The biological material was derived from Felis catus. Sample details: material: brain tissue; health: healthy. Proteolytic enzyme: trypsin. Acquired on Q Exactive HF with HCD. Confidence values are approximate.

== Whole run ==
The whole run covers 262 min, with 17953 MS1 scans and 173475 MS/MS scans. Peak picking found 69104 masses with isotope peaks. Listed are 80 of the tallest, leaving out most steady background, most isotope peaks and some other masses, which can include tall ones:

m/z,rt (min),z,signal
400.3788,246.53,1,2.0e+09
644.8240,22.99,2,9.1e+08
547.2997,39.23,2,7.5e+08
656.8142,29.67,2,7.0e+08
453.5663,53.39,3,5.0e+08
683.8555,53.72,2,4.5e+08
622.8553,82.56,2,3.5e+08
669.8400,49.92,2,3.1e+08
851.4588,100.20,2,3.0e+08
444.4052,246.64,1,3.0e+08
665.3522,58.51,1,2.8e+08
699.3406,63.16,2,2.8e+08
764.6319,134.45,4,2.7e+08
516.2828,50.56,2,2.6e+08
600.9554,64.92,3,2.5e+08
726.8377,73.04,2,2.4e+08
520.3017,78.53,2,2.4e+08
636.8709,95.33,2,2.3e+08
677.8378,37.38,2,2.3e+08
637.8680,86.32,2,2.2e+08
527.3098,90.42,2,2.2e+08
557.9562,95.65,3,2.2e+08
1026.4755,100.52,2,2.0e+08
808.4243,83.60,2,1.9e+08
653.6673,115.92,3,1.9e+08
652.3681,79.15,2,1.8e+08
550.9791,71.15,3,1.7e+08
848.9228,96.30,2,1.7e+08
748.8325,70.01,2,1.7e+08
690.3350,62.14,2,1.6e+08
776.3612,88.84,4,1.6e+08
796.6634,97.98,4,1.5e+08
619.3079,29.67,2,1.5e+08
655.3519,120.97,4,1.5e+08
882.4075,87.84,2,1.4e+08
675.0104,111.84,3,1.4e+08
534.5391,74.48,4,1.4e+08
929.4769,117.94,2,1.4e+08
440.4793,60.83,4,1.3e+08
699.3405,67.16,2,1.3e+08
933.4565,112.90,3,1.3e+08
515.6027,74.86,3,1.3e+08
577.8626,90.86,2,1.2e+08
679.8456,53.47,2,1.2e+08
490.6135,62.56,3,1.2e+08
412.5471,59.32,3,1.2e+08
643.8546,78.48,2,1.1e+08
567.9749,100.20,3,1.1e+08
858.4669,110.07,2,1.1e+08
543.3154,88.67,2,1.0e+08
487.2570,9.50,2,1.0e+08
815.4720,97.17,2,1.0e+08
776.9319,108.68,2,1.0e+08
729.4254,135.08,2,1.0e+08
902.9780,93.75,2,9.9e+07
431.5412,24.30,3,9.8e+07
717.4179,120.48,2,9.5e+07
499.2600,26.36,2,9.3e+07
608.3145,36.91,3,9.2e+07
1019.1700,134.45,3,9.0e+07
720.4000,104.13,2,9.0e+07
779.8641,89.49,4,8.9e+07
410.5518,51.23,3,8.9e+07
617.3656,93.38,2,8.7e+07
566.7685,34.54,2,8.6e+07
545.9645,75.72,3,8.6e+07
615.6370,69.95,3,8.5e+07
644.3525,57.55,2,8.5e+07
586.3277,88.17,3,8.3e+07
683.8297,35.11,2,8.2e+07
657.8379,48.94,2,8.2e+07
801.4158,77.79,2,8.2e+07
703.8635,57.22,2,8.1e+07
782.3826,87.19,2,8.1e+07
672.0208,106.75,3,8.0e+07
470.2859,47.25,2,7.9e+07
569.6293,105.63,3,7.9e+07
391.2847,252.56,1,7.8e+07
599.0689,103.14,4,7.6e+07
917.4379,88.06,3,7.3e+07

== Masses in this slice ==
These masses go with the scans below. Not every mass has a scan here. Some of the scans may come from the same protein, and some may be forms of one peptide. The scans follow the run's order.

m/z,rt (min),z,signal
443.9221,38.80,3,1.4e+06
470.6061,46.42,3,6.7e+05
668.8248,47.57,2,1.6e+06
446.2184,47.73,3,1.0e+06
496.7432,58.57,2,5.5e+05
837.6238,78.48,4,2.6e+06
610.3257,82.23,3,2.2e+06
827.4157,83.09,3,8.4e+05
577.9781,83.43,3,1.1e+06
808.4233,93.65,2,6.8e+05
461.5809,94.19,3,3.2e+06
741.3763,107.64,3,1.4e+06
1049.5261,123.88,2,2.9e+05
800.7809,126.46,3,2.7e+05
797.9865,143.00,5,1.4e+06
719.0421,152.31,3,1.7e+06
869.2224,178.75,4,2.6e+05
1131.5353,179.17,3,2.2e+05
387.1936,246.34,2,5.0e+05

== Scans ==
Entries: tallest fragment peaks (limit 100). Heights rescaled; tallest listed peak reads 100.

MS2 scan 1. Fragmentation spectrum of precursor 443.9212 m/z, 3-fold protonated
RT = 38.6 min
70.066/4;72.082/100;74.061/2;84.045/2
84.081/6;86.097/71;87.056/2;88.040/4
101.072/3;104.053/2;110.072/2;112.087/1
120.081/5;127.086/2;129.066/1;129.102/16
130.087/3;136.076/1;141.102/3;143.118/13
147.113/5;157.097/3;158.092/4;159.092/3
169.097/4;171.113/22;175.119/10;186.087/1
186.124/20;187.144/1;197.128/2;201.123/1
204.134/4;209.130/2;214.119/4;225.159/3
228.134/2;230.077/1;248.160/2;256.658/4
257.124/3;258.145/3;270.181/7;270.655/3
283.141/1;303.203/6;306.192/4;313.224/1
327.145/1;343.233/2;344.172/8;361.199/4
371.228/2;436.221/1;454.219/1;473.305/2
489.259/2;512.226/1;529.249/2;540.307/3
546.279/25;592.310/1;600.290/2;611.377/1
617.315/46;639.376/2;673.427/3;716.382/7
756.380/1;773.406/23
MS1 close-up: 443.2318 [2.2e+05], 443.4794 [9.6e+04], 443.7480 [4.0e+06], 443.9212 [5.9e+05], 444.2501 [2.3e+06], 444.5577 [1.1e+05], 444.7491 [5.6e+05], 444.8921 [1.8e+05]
Likeliest peptide: HRVFVVGVGMTK
ID confidence: likely, 75%
Also possible: RLTVTAAAGGAWR (unlikely, 10%)
Protein: Sterol carrier protein 2 (SCP2, A0ABI7ZBT2), if the peptide is right
Identified fragments for the first candidate:
* 72.08 = imm. V
* 129.10 = y(1)-H2O
* 84.08 = imm. K-NH3
* 147.11 = y(1)
* 120.08 = imm. F
* 214.12 = int(GVG)
* 270.66 = b(4)++
* 540.31 = b(4)
* 130.09 = y(1)-NH3
* 248.16 = y(2)
* 74.06 = y(1)++
* 110.07 = imm. H
* 639.38 = b(5)
* 104.05 = imm. M
* 112.09 = imm. R-NH3
* 592.31 = y(6)
* 611.38 = a(5)
* 436.22 = y(4)

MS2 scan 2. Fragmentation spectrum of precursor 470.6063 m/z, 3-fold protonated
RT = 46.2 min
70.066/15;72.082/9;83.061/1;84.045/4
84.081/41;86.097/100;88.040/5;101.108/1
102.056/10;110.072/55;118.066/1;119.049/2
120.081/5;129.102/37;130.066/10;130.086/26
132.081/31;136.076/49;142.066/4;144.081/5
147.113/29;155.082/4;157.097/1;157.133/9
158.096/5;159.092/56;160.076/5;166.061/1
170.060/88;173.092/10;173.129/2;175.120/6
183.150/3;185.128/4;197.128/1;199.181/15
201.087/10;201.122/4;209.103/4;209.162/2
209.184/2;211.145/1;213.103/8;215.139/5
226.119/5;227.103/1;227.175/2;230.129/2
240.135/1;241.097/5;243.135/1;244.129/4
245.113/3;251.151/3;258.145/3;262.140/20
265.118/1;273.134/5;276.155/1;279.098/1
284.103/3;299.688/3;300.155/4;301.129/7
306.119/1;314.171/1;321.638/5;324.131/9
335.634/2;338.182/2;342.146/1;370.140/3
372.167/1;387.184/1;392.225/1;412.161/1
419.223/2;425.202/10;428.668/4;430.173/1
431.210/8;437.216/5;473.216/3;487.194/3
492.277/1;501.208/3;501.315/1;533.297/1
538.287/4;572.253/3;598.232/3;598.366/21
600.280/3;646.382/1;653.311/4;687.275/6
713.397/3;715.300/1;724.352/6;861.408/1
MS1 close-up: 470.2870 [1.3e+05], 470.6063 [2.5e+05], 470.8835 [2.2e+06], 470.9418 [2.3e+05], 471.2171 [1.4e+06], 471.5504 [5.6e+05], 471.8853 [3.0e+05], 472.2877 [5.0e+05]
Likeliest peptide: LAELSLHLKEEK
ID confidence: confident, 99%
Protein: Calcium-binding and coiled-coil domain-containing protein 1 (CALCOCO1, A0ABI8A827)
Identified fragments:
* 86.10 = imm. L/I
* 110.07 = imm. H
* 84.08 = imm. K-NH3
* 129.10 = y(1)-H2O
* 147.11 = y(1)
* 130.09 = y(1)-NH3
* 130.07 = y(2)-NH3++
* 102.06 = imm. E
* 157.13 = a(2)
* 84.05 = imm. E-H2O
* 185.13 = b(2)
* 258.15 = y(2)-H2O
* 338.18 = int(SLH)
* 646.38 = y(5)
* 392.23 = y(6)++
* 101.11 = imm. K
* 314.17 = b(3)
* 533.30 = y(4)
* 492.28 = y(8)++
* 276.16 = y(2)
* 387.18 = y(3)-H2O
Probably co-isolated: WAEYHADIYDK, 3+, precursor 470.88. Ions: y(2) 262.14, y(3) 425.20, y(4) 538.29, y(5) 653.31, y(6) 724.35, y(7) 861.41

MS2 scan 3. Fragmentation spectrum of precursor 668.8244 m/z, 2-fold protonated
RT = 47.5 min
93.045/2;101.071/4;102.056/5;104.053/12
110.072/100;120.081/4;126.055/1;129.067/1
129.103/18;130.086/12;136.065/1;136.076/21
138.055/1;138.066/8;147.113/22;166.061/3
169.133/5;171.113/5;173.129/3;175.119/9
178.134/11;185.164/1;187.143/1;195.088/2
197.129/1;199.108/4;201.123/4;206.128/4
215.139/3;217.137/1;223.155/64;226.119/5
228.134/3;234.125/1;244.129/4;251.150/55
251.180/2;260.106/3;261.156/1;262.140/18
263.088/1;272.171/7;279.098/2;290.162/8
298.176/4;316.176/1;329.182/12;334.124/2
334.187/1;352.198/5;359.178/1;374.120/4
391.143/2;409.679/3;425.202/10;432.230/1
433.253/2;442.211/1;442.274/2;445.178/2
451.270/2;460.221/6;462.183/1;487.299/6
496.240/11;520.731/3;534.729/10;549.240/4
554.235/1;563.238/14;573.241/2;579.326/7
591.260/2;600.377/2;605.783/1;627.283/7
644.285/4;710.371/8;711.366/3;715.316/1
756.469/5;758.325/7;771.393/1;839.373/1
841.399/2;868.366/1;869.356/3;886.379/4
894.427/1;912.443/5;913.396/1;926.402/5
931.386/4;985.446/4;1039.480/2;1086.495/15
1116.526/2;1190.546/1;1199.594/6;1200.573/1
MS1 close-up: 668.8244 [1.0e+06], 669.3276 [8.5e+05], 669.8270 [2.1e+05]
Likeliest peptide: HLTVQMMAYDK
ID confidence: confident, 99%
Protein: a variant or close relative of Calcium voltage-gated channel auxiliary subunit beta 4 (CACNB4, A0ABI7XRE8)
Identified fragments:
* 110.07 = imm. H
* 223.16 = a(2)
* 251.15 = b(2)
* 147.11 = y(1)
* 136.08 = imm. Y
* 129.10 = y(1)-H2O
* 262.14 = y(2)
* 1086.50 = y(9)
* 104.05 = imm. M
* 329.18 = int(TVQ)
* 130.09 = y(1)-NH3
* 496.24 = y(4)
* 425.20 = y(3)
* 290.16 = b(5)++
* 710.37 = b(6)
* 627.28 = y(5)
* 579.33 = b(5)
* 758.33 = y(6)
* 460.22 = int(TVQM)
* 1199.59 = y(10)
* 352.20 = b(3)
* 912.44 = b(8)
* 985.45 = y(8)
* 201.12 = int(TV)
* 886.38 = y(7)
* 244.13 = y(2)-H2O
* 101.07 = imm. Q
* 869.36 = y(7)-NH3
* 215.14 = int(LT)
* 228.13 = int(VQ)
* 260.11 = int(QM)
* 173.13 = int(TV-CO)
* 433.25 = b(4)-H2O
* 279.10 = int(YD)
* 451.27 = b(4)
* 841.40 = b(7)
* 334.12 = int(MMA)
* 462.18 = int(QMMA)
* 334.19 = b(3)-H2O
* 868.37 = y(7)-H2O
* 187.14 = int(LT-CO)
* 263.09 = int(MM)
* 197.13 = int(LT-H2O)
* 359.18 = int(VQM)
* 894.43 = b(8)-H2O
* 1190.55 = b(10)

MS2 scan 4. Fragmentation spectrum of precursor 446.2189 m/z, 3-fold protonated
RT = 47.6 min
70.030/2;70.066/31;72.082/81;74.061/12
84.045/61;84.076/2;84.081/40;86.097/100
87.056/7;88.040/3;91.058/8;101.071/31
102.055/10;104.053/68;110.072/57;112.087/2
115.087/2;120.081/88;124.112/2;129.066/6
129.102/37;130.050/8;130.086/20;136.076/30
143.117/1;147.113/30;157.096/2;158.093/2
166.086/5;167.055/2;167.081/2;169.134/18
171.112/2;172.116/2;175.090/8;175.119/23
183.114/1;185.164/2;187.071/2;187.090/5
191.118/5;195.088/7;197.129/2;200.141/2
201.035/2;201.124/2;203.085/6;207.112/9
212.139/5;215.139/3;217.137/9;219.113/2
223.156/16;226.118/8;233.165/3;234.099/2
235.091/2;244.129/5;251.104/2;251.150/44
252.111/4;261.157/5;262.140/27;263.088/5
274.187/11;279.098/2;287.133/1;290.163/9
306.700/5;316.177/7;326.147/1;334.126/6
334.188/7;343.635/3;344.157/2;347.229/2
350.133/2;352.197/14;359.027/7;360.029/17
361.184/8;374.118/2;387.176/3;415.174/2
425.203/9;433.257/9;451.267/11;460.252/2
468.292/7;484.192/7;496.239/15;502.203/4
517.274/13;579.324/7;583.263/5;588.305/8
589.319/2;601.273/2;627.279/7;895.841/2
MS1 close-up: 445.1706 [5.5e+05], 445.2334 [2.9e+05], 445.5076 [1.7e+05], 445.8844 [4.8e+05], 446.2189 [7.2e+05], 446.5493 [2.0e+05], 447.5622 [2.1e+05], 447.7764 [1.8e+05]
Same neutral mass as scan 3, in a different charge state and at about the same time. Recurring here: scan 3's b(4), b(5), b(5)++, y(1), y(2), y(3), y(4) and y(5).
Likeliest peptide: HLTVQMMAYDK
ID confidence: confident, 99%
Protein: a variant or close relative of Calcium voltage-gated channel auxiliary subunit beta 4 (CACNB4, A0ABI7XRE8)
Identified fragments:
* 86.10 = imm. L/I
* 72.08 = imm. V
* 104.05 = imm. M
* 84.05 = imm. Q-NH3
* 110.07 = imm. H
* 251.15 = b(2)
* 84.08 = imm. K-NH3
* 129.10 = y(1)-H2O
* 101.07 = imm. Q
* 147.11 = y(1)
* 136.08 = imm. Y
* 262.14 = y(2)
* 130.09 = y(1)-NH3
* 223.16 = a(2)
* 496.24 = y(4)
* 352.20 = b(3)
* 74.06 = y(1)++
* 451.27 = b(4)
* 425.20 = y(3)
* 290.16 = b(5)++
* 433.26 = b(4)-H2O
* 175.09 = int(MA-CO)
* 334.19 = b(3)-H2O
* 579.32 = b(5)
* 627.28 = y(5)
* 334.13 = int(MMA)
* 203.09 = int(MA)
* 263.09 = int(MM)
* 244.13 = y(2)-H2O
* 88.04 = imm. D
* 215.14 = int(LT)
* 279.10 = int(YD)
* 197.13 = int(LT-H2O)
* 201.12 = int(TV)
* 251.10 = int(YD-CO)
* 350.13 = int(AYD)
* 183.11 = int(TV-H2O)

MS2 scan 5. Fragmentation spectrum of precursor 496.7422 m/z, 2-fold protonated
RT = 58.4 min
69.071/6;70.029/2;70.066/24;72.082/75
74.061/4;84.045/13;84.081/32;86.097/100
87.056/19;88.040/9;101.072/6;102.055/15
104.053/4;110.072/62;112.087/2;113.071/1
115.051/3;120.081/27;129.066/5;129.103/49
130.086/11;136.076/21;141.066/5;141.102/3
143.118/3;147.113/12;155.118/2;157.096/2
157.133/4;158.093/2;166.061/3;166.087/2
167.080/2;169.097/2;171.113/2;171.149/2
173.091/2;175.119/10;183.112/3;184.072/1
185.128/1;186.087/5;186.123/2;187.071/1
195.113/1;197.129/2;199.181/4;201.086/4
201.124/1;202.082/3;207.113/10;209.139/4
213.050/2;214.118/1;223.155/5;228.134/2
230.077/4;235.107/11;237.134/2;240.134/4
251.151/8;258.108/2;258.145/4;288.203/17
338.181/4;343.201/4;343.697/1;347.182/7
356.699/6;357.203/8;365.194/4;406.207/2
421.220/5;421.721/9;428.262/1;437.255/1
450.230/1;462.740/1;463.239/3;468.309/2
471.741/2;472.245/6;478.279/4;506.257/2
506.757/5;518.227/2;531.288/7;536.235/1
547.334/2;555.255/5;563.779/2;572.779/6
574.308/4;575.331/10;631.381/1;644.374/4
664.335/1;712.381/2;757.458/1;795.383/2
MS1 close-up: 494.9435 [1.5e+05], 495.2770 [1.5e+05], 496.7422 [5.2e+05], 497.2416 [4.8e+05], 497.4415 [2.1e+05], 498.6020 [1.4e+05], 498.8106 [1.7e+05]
Likeliest peptide: unknown

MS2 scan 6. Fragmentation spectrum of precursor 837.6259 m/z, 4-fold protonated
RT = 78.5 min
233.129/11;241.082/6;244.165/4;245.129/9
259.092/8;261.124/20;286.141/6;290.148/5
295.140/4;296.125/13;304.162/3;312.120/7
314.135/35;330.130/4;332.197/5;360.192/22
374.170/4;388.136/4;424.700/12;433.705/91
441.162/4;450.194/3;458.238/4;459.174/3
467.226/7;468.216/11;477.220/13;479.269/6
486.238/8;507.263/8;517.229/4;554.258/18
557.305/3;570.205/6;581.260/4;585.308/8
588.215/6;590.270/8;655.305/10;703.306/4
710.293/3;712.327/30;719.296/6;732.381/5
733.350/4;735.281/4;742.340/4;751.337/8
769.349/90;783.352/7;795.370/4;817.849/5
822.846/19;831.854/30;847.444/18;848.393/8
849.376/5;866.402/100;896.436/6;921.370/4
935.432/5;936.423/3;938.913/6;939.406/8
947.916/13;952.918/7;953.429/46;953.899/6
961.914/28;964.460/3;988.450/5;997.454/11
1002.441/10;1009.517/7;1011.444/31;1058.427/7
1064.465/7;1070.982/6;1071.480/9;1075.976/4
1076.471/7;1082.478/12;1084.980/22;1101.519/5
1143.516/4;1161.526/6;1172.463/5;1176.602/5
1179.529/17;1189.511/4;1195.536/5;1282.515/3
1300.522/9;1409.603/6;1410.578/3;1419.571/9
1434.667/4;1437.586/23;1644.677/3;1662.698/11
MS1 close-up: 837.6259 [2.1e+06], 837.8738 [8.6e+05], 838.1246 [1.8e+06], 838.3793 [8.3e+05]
Likeliest peptide: EAEEEFWHNQHPQPYVFPESPGGTSYER
ID confidence: confident, 98%
Protein: NADH dehydrogenase [ubiquinone] 1 beta subcomplex subunit 9 (NDUFB9, A0ABI7YNV7)
Identified fragments:
* 866.40 = y(8)
* 433.71 = y(8)++
* 769.35 = y(7)
* 953.43 = y(9)
* 314.14 = int(PES)
* 1011.44 = b(16)++
* 712.33 = y(6)
* 831.85 = b(13)++
* 961.91 = b(15)++
* 1437.59 = b(11)
* 1084.98 = b(17)++
* 360.19 = int(PYV)
* 261.12 = int(PY)
* 822.85 = b(13)-H2O++
* 554.26 = y(4)
* 1179.53 = y(11)
* 296.13 = int(PES-H2O)
* 477.22 = y(9)++
* 1082.48 = y(10)
* 424.70 = y(8)-H2O++
* 1662.70 = b(13)
* 468.22 = y(9)-H2O++
* 233.13 = int(PY-CO)
* 655.31 = y(5)
* 1002.44 = b(16)-H2O++
* 1419.57 = b(11)-H2O
* 1300.52 = b(10)
* 245.13 = int(FP)
* 590.27 = y(11)++
* 751.34 = y(7)-H2O
* 486.24 = int(PQPY)
* 585.31 = int(PQPYV)
* 507.26 = int(PYVF)
* 848.39 = y(8)-H2O
* 259.09 = int(EE)
* 312.12 = b(3)-H2O
* 1064.47 = y(10)-H2O
* 1076.47 = b(17)-NH3++
* 1058.43 = b(8)
* 467.23 = y(3)
* 719.30 = b(11)++
* 570.21 = b(5)-H2O
* 241.08 = int(EE-H2O)
* 588.22 = b(5)
* 1161.53 = y(11)-H2O
* 849.38 = y(8)-NH3
* 1172.46 = b(9)
* 935.43 = y(9)-H2O
* 1075.98 = b(17)-H2O++
* 330.13 = b(3)
* 1189.51 = b(19)-NH3++
* 517.23 = int(HNQH)
* 374.17 = int(FPE)
* 735.28 = b(6)
* 921.37 = b(7)
* 388.14 = int(EEE)
* 581.26 = y(11)-H2O++
* 441.16 = b(4)-H2O
* 1644.68 = b(13)-H2O
* 304.16 = y(2)
* 459.17 = b(4)
* 1282.52 = b(10)-H2O
* 710.29 = b(11)-H2O++
* 450.19 = y(3)-NH3

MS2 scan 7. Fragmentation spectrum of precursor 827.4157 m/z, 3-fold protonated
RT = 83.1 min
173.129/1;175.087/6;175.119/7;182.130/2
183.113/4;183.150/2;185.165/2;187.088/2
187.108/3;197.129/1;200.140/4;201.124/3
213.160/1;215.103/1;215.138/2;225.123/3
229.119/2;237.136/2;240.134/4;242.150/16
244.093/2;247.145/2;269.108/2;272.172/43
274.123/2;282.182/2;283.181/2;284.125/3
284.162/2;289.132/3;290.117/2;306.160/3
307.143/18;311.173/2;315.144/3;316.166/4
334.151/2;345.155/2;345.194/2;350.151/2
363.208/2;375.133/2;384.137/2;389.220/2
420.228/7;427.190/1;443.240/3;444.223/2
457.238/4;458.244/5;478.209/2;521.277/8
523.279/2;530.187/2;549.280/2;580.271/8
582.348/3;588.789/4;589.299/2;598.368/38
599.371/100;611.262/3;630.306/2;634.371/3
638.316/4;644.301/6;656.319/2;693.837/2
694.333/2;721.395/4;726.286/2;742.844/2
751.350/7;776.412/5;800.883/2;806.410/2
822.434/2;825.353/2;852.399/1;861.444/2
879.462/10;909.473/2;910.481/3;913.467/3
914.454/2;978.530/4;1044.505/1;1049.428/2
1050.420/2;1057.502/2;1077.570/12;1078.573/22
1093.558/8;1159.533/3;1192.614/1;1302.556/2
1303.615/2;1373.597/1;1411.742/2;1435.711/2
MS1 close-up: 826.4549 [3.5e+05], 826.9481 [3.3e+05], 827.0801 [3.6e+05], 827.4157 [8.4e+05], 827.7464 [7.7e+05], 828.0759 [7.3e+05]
Likeliest peptide: KAYWQVHMDQVDVGTSLTLC[+57.0215]K via the M+1 peak
ID confidence: confident, 99%
Protein: Cathepsin D (A0ABI7W2Q0)
Identified fragments:
* 307.14 = y(2)
* 879.46 = y(8)
* 1093.56 = y(10)
* 580.27 = b(9)++
* 521.28 = y(4)
* 751.35 = b(12)++
* 420.23 = y(3)
* 644.30 = b(10)++
* 776.41 = b(6)
* 978.53 = y(9)
* 200.14 = b(2)
* 457.24 = b(7)++
* 721.40 = y(6)
* 183.11 = b(2)-NH3
* 913.47 = b(7)
* 289.13 = y(2)-H2O
* 1159.53 = b(9)
* 634.37 = y(5)
* 478.21 = int(YWQ)
* 822.43 = y(7)
* 363.21 = b(3)
* 1435.71 = y(13)
* 742.84 = b(12)-NH3++
* 384.14 = int(HMD)
* 182.13 = b(2)-H2O
* 549.28 = b(4)
* 345.19 = b(3)-H2O
* 290.12 = y(2)-NH3
* 694.33 = b(11)++ 13C
* 693.84 = b(11)++
* 800.88 = b(13)++
* 375.13 = int(MDQ)
* 861.44 = y(8)-H2O
* 852.40 = y(15)++
* 1192.61 = y(11)
* 1044.51 = b(8)

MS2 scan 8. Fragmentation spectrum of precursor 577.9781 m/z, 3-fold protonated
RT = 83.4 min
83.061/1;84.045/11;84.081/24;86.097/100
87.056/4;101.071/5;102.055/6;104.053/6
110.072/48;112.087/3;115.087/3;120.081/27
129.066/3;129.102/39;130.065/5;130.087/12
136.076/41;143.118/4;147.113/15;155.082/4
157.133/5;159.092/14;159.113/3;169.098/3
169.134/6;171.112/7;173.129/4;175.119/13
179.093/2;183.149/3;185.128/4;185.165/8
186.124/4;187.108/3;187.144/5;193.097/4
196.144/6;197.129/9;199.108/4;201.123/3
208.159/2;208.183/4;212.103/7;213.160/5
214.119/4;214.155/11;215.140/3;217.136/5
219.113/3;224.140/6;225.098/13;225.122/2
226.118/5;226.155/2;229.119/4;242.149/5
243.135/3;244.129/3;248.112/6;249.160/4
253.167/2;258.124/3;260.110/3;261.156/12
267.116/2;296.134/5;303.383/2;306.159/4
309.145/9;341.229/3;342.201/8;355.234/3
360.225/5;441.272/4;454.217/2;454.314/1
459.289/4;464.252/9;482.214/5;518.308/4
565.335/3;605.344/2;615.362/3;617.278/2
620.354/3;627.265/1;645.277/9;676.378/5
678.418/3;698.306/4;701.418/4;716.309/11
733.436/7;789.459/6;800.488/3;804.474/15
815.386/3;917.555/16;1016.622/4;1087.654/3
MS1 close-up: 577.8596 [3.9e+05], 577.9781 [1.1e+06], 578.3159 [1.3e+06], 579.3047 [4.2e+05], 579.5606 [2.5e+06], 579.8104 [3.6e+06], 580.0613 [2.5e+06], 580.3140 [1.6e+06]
Likeliest peptide: HSAWYAVLALRPGYK
ID confidence: confident, 99%
Protein: D-lactate dehydrogenase (cytochrome) (LDHD, A0ABI7W2B1)
Identified fragments:
* 86.10 = imm. L/I
* 110.07 = imm. H
* 136.08 = imm. Y
* 129.10 = y(1)-H2O
* 84.08 = imm. K-NH3
* 917.56 = y(8)
* 804.47 = y(7)
* 147.11 = y(1)
* 159.09 = imm. W
* 225.10 = b(2)
* 130.09 = y(1)-NH3
* 716.31 = b(6)
* 464.25 = y(4)
* 645.28 = b(5)
* 185.17 = int(VL-CO)
* 733.44 = y(6)
* 171.11 = int(AV)
* 296.13 = b(3)
* 482.21 = b(4)
* 213.16 = int(VL)
* 157.13 = int(LA-CO)
* 459.29 = y(8)++
* 1016.62 = y(9)
* 143.12 = int(AV-CO)
* 155.08 = int(PG)
* 698.31 = b(6)-H2O
* 185.13 = int(LA)
* 112.09 = imm. R-NH3
* 1087.65 = y(10)
* 815.39 = b(7)
* 258.12 = int(AW)
* 341.23 = int(ALR)
* 620.35 = y(5)
* 355.23 = int(AVLA)
* 454.22 = a(4)
* 454.31 = int(LALR)
* 627.27 = b(5)-H2O

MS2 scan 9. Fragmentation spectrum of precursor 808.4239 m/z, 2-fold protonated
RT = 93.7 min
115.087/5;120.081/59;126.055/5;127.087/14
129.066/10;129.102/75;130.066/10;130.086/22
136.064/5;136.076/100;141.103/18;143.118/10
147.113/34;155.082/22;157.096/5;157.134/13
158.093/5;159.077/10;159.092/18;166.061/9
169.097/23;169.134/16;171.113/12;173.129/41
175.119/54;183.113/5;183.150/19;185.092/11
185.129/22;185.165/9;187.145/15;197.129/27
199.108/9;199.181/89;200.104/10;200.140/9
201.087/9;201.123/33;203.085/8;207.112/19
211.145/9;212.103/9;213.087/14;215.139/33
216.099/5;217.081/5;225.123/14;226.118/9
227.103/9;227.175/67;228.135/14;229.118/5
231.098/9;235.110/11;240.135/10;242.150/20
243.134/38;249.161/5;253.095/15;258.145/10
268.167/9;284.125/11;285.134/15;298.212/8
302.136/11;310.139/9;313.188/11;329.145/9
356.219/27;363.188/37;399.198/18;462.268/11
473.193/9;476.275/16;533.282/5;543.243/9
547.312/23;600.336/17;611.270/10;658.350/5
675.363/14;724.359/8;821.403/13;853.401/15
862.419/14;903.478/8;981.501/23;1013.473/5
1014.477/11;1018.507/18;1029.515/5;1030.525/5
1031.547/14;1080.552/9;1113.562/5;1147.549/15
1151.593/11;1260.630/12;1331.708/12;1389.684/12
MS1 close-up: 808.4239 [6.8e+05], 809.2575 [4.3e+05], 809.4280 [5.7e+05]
Likeliest peptide: ILELEDDIQAISEK
ID confidence: confident, 99%
Protein: Calcium-binding and coiled-coil domain-containing protein 1 (CALCOCO1, A0ABI8A827)
Identified fragments:
* 199.18 = a(2)
* 129.10 = y(1)-H2O
* 227.18 = b(2)
* 363.19 = y(3)
* 147.11 = y(1)
* 356.22 = b(3)
* 547.31 = y(5)
* 130.09 = y(1)-NH3
* 1018.51 = y(9)
* 476.28 = y(4)
* 1147.55 = y(10)
* 675.36 = y(6)
* 1260.63 = y(11)
* 1389.68 = y(12)
* 313.19 = int(IQA)
* 258.15 = y(2)-H2O
* 903.48 = y(8)
* 658.35 = y(6)-NH3

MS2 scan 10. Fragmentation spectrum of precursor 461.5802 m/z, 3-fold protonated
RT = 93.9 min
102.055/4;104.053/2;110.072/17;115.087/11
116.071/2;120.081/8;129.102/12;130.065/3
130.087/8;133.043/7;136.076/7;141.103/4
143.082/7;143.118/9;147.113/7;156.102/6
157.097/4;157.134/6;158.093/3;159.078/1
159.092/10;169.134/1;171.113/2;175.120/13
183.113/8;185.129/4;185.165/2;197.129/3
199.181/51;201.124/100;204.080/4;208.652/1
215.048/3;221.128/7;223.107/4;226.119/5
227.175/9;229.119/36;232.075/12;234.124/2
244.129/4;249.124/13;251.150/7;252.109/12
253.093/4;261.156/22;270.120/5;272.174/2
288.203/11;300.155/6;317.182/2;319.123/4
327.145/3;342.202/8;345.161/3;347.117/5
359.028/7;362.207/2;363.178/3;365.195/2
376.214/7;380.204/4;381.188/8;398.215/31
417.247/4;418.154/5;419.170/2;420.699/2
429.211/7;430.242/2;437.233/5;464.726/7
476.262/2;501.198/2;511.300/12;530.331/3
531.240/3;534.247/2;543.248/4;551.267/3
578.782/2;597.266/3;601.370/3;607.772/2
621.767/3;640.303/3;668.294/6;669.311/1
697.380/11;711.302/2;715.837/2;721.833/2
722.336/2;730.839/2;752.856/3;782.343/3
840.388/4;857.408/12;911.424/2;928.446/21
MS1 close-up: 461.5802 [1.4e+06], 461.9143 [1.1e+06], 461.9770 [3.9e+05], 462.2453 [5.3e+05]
Likeliest peptide: LLDIAC[+57.0215]WLHNK
ID confidence: confident, 99%
Protein: Cathepsin D (A0ABI7W2Q0)
Identified fragments:
* 199.18 = a(2)
* 398.22 = y(3)
* 261.16 = y(2)
* 928.45 = y(7)
* 110.07 = imm. H
* 129.10 = y(1)-H2O
* 511.30 = y(4)
* 857.41 = y(6)
* 697.38 = y(5)
* 159.09 = imm. W
* 227.18 = b(2)
* 381.19 = y(3)-NH3
* 342.20 = b(3)
* 130.09 = y(1)-NH3
* 133.04 = imm. C(cam)
* 464.73 = y(7)++
* 147.11 = y(1)
* 429.21 = y(6)++
* 300.16 = int(DIA)
* 437.23 = int(WLH)
* 418.15 = int(AC[+57.0215]W)
* 244.13 = y(2)-NH3
* 380.20 = y(3)-H2O
* 840.39 = y(6)-NH3
* 345.16 = int(IAC[+57.0215])
* 531.24 = int(IAC[+57.0215]W)
* 578.78 = y(9)++
* 911.42 = y(7)-NH3
* 365.20 = int(LHN)
* 420.70 = y(6)-NH3++

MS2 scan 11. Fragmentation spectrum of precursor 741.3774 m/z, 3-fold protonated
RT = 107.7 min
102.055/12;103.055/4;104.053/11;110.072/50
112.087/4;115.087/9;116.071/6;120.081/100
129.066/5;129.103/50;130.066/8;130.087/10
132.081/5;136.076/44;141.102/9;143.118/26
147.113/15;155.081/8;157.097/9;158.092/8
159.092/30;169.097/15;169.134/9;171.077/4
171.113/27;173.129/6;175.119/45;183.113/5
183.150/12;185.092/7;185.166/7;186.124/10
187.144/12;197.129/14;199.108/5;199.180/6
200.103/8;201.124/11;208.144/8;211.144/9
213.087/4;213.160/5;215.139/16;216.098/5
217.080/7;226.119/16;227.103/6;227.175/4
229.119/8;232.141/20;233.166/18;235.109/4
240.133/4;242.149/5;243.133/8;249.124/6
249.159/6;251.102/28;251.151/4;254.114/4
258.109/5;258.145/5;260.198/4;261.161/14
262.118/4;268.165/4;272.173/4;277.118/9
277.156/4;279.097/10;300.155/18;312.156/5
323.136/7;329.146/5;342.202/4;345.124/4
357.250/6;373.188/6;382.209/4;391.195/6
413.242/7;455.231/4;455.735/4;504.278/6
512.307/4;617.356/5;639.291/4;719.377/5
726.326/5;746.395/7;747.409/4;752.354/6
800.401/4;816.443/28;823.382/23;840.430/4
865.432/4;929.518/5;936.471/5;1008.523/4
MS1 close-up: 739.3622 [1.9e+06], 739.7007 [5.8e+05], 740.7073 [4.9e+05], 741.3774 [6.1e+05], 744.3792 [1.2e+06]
Likeliest peptide: AVEIVAQEMVTDLPSSFEEK
ID confidence: confident, 99%
Protein: Sterol carrier protein 2 (SCP2, A0ABI7ZBT2)
Identified fragments:
* 120.08 = imm. F
* 129.10 = y(1)-H2O
* 171.11 = b(2)
* 143.12 = a(2)
* 823.38 = y(7)
* 300.16 = b(3)
* 147.11 = y(1)
* 102.06 = imm. E
* 104.05 = imm. M
* 130.09 = y(1)-NH3
* 130.07 = y(2)-NH3++
* 413.24 = b(4)
* 329.15 = int(AQE)
* 936.47 = y(8)
* 726.33 = y(6)
* 258.15 = y(2)-H2O
* 639.29 = y(5)
* 840.43 = b(8)
* 512.31 = b(5)
* 342.20 = int(VEI)

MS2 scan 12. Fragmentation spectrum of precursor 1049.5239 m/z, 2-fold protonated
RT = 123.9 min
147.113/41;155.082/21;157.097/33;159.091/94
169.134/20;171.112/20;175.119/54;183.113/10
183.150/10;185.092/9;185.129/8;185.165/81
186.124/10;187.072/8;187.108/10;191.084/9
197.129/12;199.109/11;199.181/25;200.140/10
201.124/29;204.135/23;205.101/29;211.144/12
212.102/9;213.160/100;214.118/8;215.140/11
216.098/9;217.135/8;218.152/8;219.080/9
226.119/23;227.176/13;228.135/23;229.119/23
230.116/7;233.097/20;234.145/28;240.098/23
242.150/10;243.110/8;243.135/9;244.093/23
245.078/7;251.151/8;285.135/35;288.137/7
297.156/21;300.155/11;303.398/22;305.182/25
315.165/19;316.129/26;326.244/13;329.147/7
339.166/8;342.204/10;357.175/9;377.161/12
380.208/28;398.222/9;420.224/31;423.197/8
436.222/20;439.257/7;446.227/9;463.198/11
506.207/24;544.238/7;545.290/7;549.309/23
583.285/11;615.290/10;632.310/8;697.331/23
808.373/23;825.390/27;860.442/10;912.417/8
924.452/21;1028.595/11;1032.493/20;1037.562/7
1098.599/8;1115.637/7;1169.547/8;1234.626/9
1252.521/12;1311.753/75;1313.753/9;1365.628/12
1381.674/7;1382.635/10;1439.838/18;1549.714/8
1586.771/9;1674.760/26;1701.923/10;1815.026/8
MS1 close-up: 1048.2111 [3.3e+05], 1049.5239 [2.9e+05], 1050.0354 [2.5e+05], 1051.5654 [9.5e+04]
Likeliest peptide: KADCTITMADSDLLALMTGK
ID confidence: probable, 90%
Protein: Sterol carrier protein 2 (SCP2, A0ABI7ZBT2)
Identified fragments:
* 147.11 = y(1)
* 305.18 = y(3)
* 204.14 = y(2)
* 549.31 = y(5)
* 297.16 = b(3)-H2O
* 436.22 = y(4)
* 315.17 = b(3)
* 1365.63 = b(13)
* 1252.52 = b(12)
* 186.12 = y(2)-H2O
* 615.29 = b(6)-NH3
* 200.14 = b(2)
* 187.11 = y(2)-NH3
* 183.11 = b(2)-NH3
* 1234.63 = y(12)
* 632.31 = b(6)
* 1549.71 = b(15)

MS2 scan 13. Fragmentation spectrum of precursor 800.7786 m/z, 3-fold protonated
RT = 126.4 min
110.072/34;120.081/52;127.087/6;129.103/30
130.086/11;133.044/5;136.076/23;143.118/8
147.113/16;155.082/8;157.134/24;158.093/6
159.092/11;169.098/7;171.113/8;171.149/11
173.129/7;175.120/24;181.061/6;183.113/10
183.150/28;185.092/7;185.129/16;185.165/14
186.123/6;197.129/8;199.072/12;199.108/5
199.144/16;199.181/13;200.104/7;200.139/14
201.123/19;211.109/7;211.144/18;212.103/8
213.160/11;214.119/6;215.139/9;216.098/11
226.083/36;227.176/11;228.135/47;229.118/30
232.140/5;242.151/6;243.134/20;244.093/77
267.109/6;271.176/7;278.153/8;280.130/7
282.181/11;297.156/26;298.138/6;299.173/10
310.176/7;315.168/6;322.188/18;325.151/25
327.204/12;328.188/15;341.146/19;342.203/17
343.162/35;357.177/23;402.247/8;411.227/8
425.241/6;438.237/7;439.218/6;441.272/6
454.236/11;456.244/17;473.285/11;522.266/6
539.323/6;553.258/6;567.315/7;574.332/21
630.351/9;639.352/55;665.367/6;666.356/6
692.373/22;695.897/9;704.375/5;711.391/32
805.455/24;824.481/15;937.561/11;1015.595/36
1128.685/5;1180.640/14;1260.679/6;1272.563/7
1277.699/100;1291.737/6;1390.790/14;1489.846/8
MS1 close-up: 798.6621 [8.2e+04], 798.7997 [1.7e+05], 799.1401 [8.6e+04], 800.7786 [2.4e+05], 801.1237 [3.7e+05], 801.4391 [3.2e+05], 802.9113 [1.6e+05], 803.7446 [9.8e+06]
Likeliest peptide: ENVLNLEVVLPGGELLHTAGLGR
ID confidence: confident, 99%
Protein: D-lactate dehydrogenase (cytochrome) (LDHD, A0ABI7W2B1)
Identified fragments:
* 1277.70 = b(12)
* 244.09 = b(2)
* 639.35 = y(13)++
* 228.14 = int(GLG)
* 226.08 = b(2)-H2O
* 343.16 = b(3)
* 110.07 = imm. H
* 711.39 = y(7)
* 325.15 = b(3)-H2O
* 175.12 = y(1)
* 357.18 = int(NLE)
* 574.33 = y(6)
* 341.15 = int(PGGE)
* 342.20 = int(LEV)
* 456.24 = b(4)
* 328.19 = int(EVV)
* 824.48 = y(8)
* 1180.64 = y(12)
* 1390.79 = y(14)
* 327.20 = int(NVL)
* 937.56 = y(9)
* 216.10 = a(2)
* 473.29 = y(5)
* 299.17 = int(AGLG)
* 630.35 = y(13)-H2O++
* 695.90 = y(14)++
* 1489.85 = y(15)
* 402.25 = y(4)
* 212.10 = int(PGG)
* 310.18 = int(EVV-H2O)
* 567.32 = int(PGGELL)
* 438.24 = b(4)-H2O
* 553.26 = b(5)-NH3
* 1260.68 = b(12)-NH3
* 439.22 = b(4)-NH3
* 665.37 = b(6)-H2O
* 242.15 = int(AGL)
* 666.36 = b(6)-NH3
* 315.17 = a(3)
* 441.27 = int(LEVV)
* 158.09 = y(1)-NH3
* 232.14 = y(2)

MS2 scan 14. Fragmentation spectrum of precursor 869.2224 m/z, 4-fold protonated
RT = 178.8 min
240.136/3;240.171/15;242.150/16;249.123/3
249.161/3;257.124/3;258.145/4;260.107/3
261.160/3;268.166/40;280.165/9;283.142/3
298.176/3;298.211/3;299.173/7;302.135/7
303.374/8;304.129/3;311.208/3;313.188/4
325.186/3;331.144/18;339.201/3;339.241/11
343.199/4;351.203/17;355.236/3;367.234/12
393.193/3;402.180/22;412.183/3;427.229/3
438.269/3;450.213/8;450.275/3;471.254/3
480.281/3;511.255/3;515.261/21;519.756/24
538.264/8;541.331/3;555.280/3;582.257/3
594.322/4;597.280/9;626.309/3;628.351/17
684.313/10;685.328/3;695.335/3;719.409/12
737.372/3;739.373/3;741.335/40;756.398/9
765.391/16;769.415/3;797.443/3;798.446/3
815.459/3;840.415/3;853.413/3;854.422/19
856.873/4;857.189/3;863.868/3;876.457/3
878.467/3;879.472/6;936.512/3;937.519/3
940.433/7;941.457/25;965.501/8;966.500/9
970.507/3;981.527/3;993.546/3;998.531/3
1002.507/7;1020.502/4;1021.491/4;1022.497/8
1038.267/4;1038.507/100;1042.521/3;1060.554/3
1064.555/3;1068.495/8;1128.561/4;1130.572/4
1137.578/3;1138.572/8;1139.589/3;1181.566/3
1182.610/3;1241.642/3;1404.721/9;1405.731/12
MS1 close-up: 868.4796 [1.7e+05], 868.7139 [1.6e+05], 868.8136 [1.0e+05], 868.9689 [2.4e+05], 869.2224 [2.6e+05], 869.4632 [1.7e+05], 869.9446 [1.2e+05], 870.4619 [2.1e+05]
Likeliest peptide: AMQALLQIQQGLQTLQTEAPGLVPSLGSFGMSR via the M+3 peak
ID confidence: probable, 90%
Protein: Ubiquilin 4 (UBQLN4, A0ABI7WPW9)
Identified fragments:
* 1038.51 = y(10)
* 268.17 = int(PGL)
* 741.34 = y(7)
* 941.46 = y(9)
* 519.76 = y(10)++
* 402.18 = b(4)
* 515.26 = b(5)
* 854.42 = y(8)
* 331.14 = b(3)
* 628.35 = b(6)
* 242.15 = int(LQ)
* 1405.73 = y(14) 13C
* 367.23 = int(PGLV)
* 684.31 = y(6)
* 756.40 = b(7)
* 280.17 = int(PSL-H2O)
* 1404.72 = y(14)
* 597.28 = y(5)
* 965.50 = y(19)-NH3++
* 450.21 = y(4)
* 1022.50 = y(10)-NH3 13C
* 1138.57 = y(11) 13C
* 302.14 = int(TEA)
* 299.17 = int(QGL)
* 1021.49 = y(10)-NH3
* 258.15 = int(SLG)
* 313.19 = int(QAL)
* 343.20 = int(LQT)
* 1020.50 = y(10)-H2O
* 260.11 = int(MQ)
* 471.25 = int(QTLQ)
* 1137.58 = y(11)
* 355.24 = int(LLQ)
* 427.23 = int(IQQG)
* 257.12 = int(QQ)
* 1182.61 = b(11)
* 298.21 = int(ALL)
* 339.20 = int(APGL)
* 298.18 = int(PSL)
* 739.37 = b(7)-NH3
* 240.14 = int(SLG-H2O)
* 393.19 = y(3)
* 325.19 = int(LQT-H2O)

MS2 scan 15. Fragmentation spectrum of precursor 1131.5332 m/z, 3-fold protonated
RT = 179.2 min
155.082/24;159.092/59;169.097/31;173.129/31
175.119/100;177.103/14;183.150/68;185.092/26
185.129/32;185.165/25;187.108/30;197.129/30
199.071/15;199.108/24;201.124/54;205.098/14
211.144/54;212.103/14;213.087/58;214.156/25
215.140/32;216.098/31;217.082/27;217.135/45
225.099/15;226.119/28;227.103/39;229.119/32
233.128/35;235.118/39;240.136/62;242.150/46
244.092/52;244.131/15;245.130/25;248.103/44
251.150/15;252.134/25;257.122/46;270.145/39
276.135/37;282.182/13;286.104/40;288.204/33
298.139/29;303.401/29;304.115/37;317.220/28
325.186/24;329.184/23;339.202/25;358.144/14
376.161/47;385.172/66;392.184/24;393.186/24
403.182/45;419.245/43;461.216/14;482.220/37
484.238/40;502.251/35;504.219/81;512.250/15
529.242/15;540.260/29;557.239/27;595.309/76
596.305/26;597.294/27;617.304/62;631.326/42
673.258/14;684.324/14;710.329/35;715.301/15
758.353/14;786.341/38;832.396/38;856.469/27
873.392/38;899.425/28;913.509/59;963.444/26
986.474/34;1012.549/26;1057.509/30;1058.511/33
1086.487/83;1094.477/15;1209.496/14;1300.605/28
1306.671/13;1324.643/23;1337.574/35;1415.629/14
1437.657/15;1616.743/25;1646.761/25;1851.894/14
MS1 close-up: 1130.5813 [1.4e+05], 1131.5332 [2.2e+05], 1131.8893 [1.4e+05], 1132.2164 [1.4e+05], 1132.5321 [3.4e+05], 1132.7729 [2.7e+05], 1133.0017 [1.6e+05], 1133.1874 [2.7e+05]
Likeliest peptide: QLMSNPEMLSQIMENPLVQDMMSNPDLMR
ID confidence: probable, 90%
Protein: Ubiquilin 4 (UBQLN4, A0ABI7WPW9)
Identified fragments:
* 175.12 = y(1)
* 242.15 = b(2)
* 419.25 = y(3)
* 631.33 = y(5)
* 832.40 = y(7)
* 482.22 = y(8)++
* 1337.57 = y(11)
* 557.24 = b(5)-NH3
* 963.44 = y(8)
* 214.16 = a(2)
* 1646.76 = y(14)
* 1094.48 = y(9)
* 1209.50 = y(10)

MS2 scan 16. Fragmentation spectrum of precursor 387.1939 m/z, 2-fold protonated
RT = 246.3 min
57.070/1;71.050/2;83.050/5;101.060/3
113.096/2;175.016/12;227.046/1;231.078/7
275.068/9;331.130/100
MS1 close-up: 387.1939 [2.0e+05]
Likeliest peptide: no reliable match

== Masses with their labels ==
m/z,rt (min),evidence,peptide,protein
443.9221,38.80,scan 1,HRVFVVGVGMTK (uncertain),"SCP2, if the peptide is right"
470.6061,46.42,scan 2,LAELSLHLKEEK,CALCOCO1
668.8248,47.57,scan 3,HLTVQMMAYDK,a variant or close relative of CACNB4
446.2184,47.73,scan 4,HLTVQMMAYDK,a variant or close relative of CACNB4
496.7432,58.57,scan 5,unlabelled,-
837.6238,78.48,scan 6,EAEEEFWHNQHPQPYVFPESPGGTSYER,NDUFB9
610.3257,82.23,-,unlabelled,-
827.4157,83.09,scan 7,KAYWQVHMDQVDVGTSLTLC[+57.0215]K via the M+1 peak,Cathepsin D (A0ABI7W2Q0)
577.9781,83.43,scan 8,HSAWYAVLALRPGYK,LDHD
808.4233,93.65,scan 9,ILELEDDIQAISEK,CALCOCO1
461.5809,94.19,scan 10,LLDIAC[+57.0215]WLHNK,Cathepsin D (A0ABI7W2Q0)
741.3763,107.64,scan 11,AVEIVAQEMVTDLPSSFEEK,SCP2
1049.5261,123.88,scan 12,KADCTITMADSDLLALMTGK,SCP2
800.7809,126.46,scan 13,ENVLNLEVVLPGGELLHTAGLGR,LDHD
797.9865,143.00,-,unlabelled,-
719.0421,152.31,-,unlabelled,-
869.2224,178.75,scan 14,AMQALLQIQQGLQTLQTEAPGLVPSLGSFGMSR via the M+3 peak,UBQLN4
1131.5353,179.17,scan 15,QLMSNPEMLSQIMENPLVQDMMSNPDLMR,UBQLN4
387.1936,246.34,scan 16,unlabelled,-

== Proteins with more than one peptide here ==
- Scans 2 and 9: 2 peptides of Calcium-binding and coiled-coil domain-containing protein 1 (CALCOCO1, A0ABI8A827). These scans cover residues 247-260 and 411-422 of its 708 residues.
- Scans 7 and 10: 2 peptides of Cathepsin D (A0ABI7W2Q0). These scans cover residues 112-122 and 263-283 of its 593 residues.
- Scans 8 and 13: 2 peptides of D-lactate dehydrogenase (cytochrome) (LDHD, A0ABI7W2B1). These scans cover residues 321-343 and 484-498 of its 620 residues.
- Scans 11 and 12: 2 peptides of Sterol carrier protein 2 (SCP2, A0ABI7ZBT2). These scans cover residues 269-288 and 507-526 of its 562 residues. Scan 1 may belong here too.
- Scans 14 and 15: 2 peptides of Ubiquilin 4 (UBQLN4, A0ABI7WPW9). These scans cover residues 188-216 and 465-497 of its 602 residues.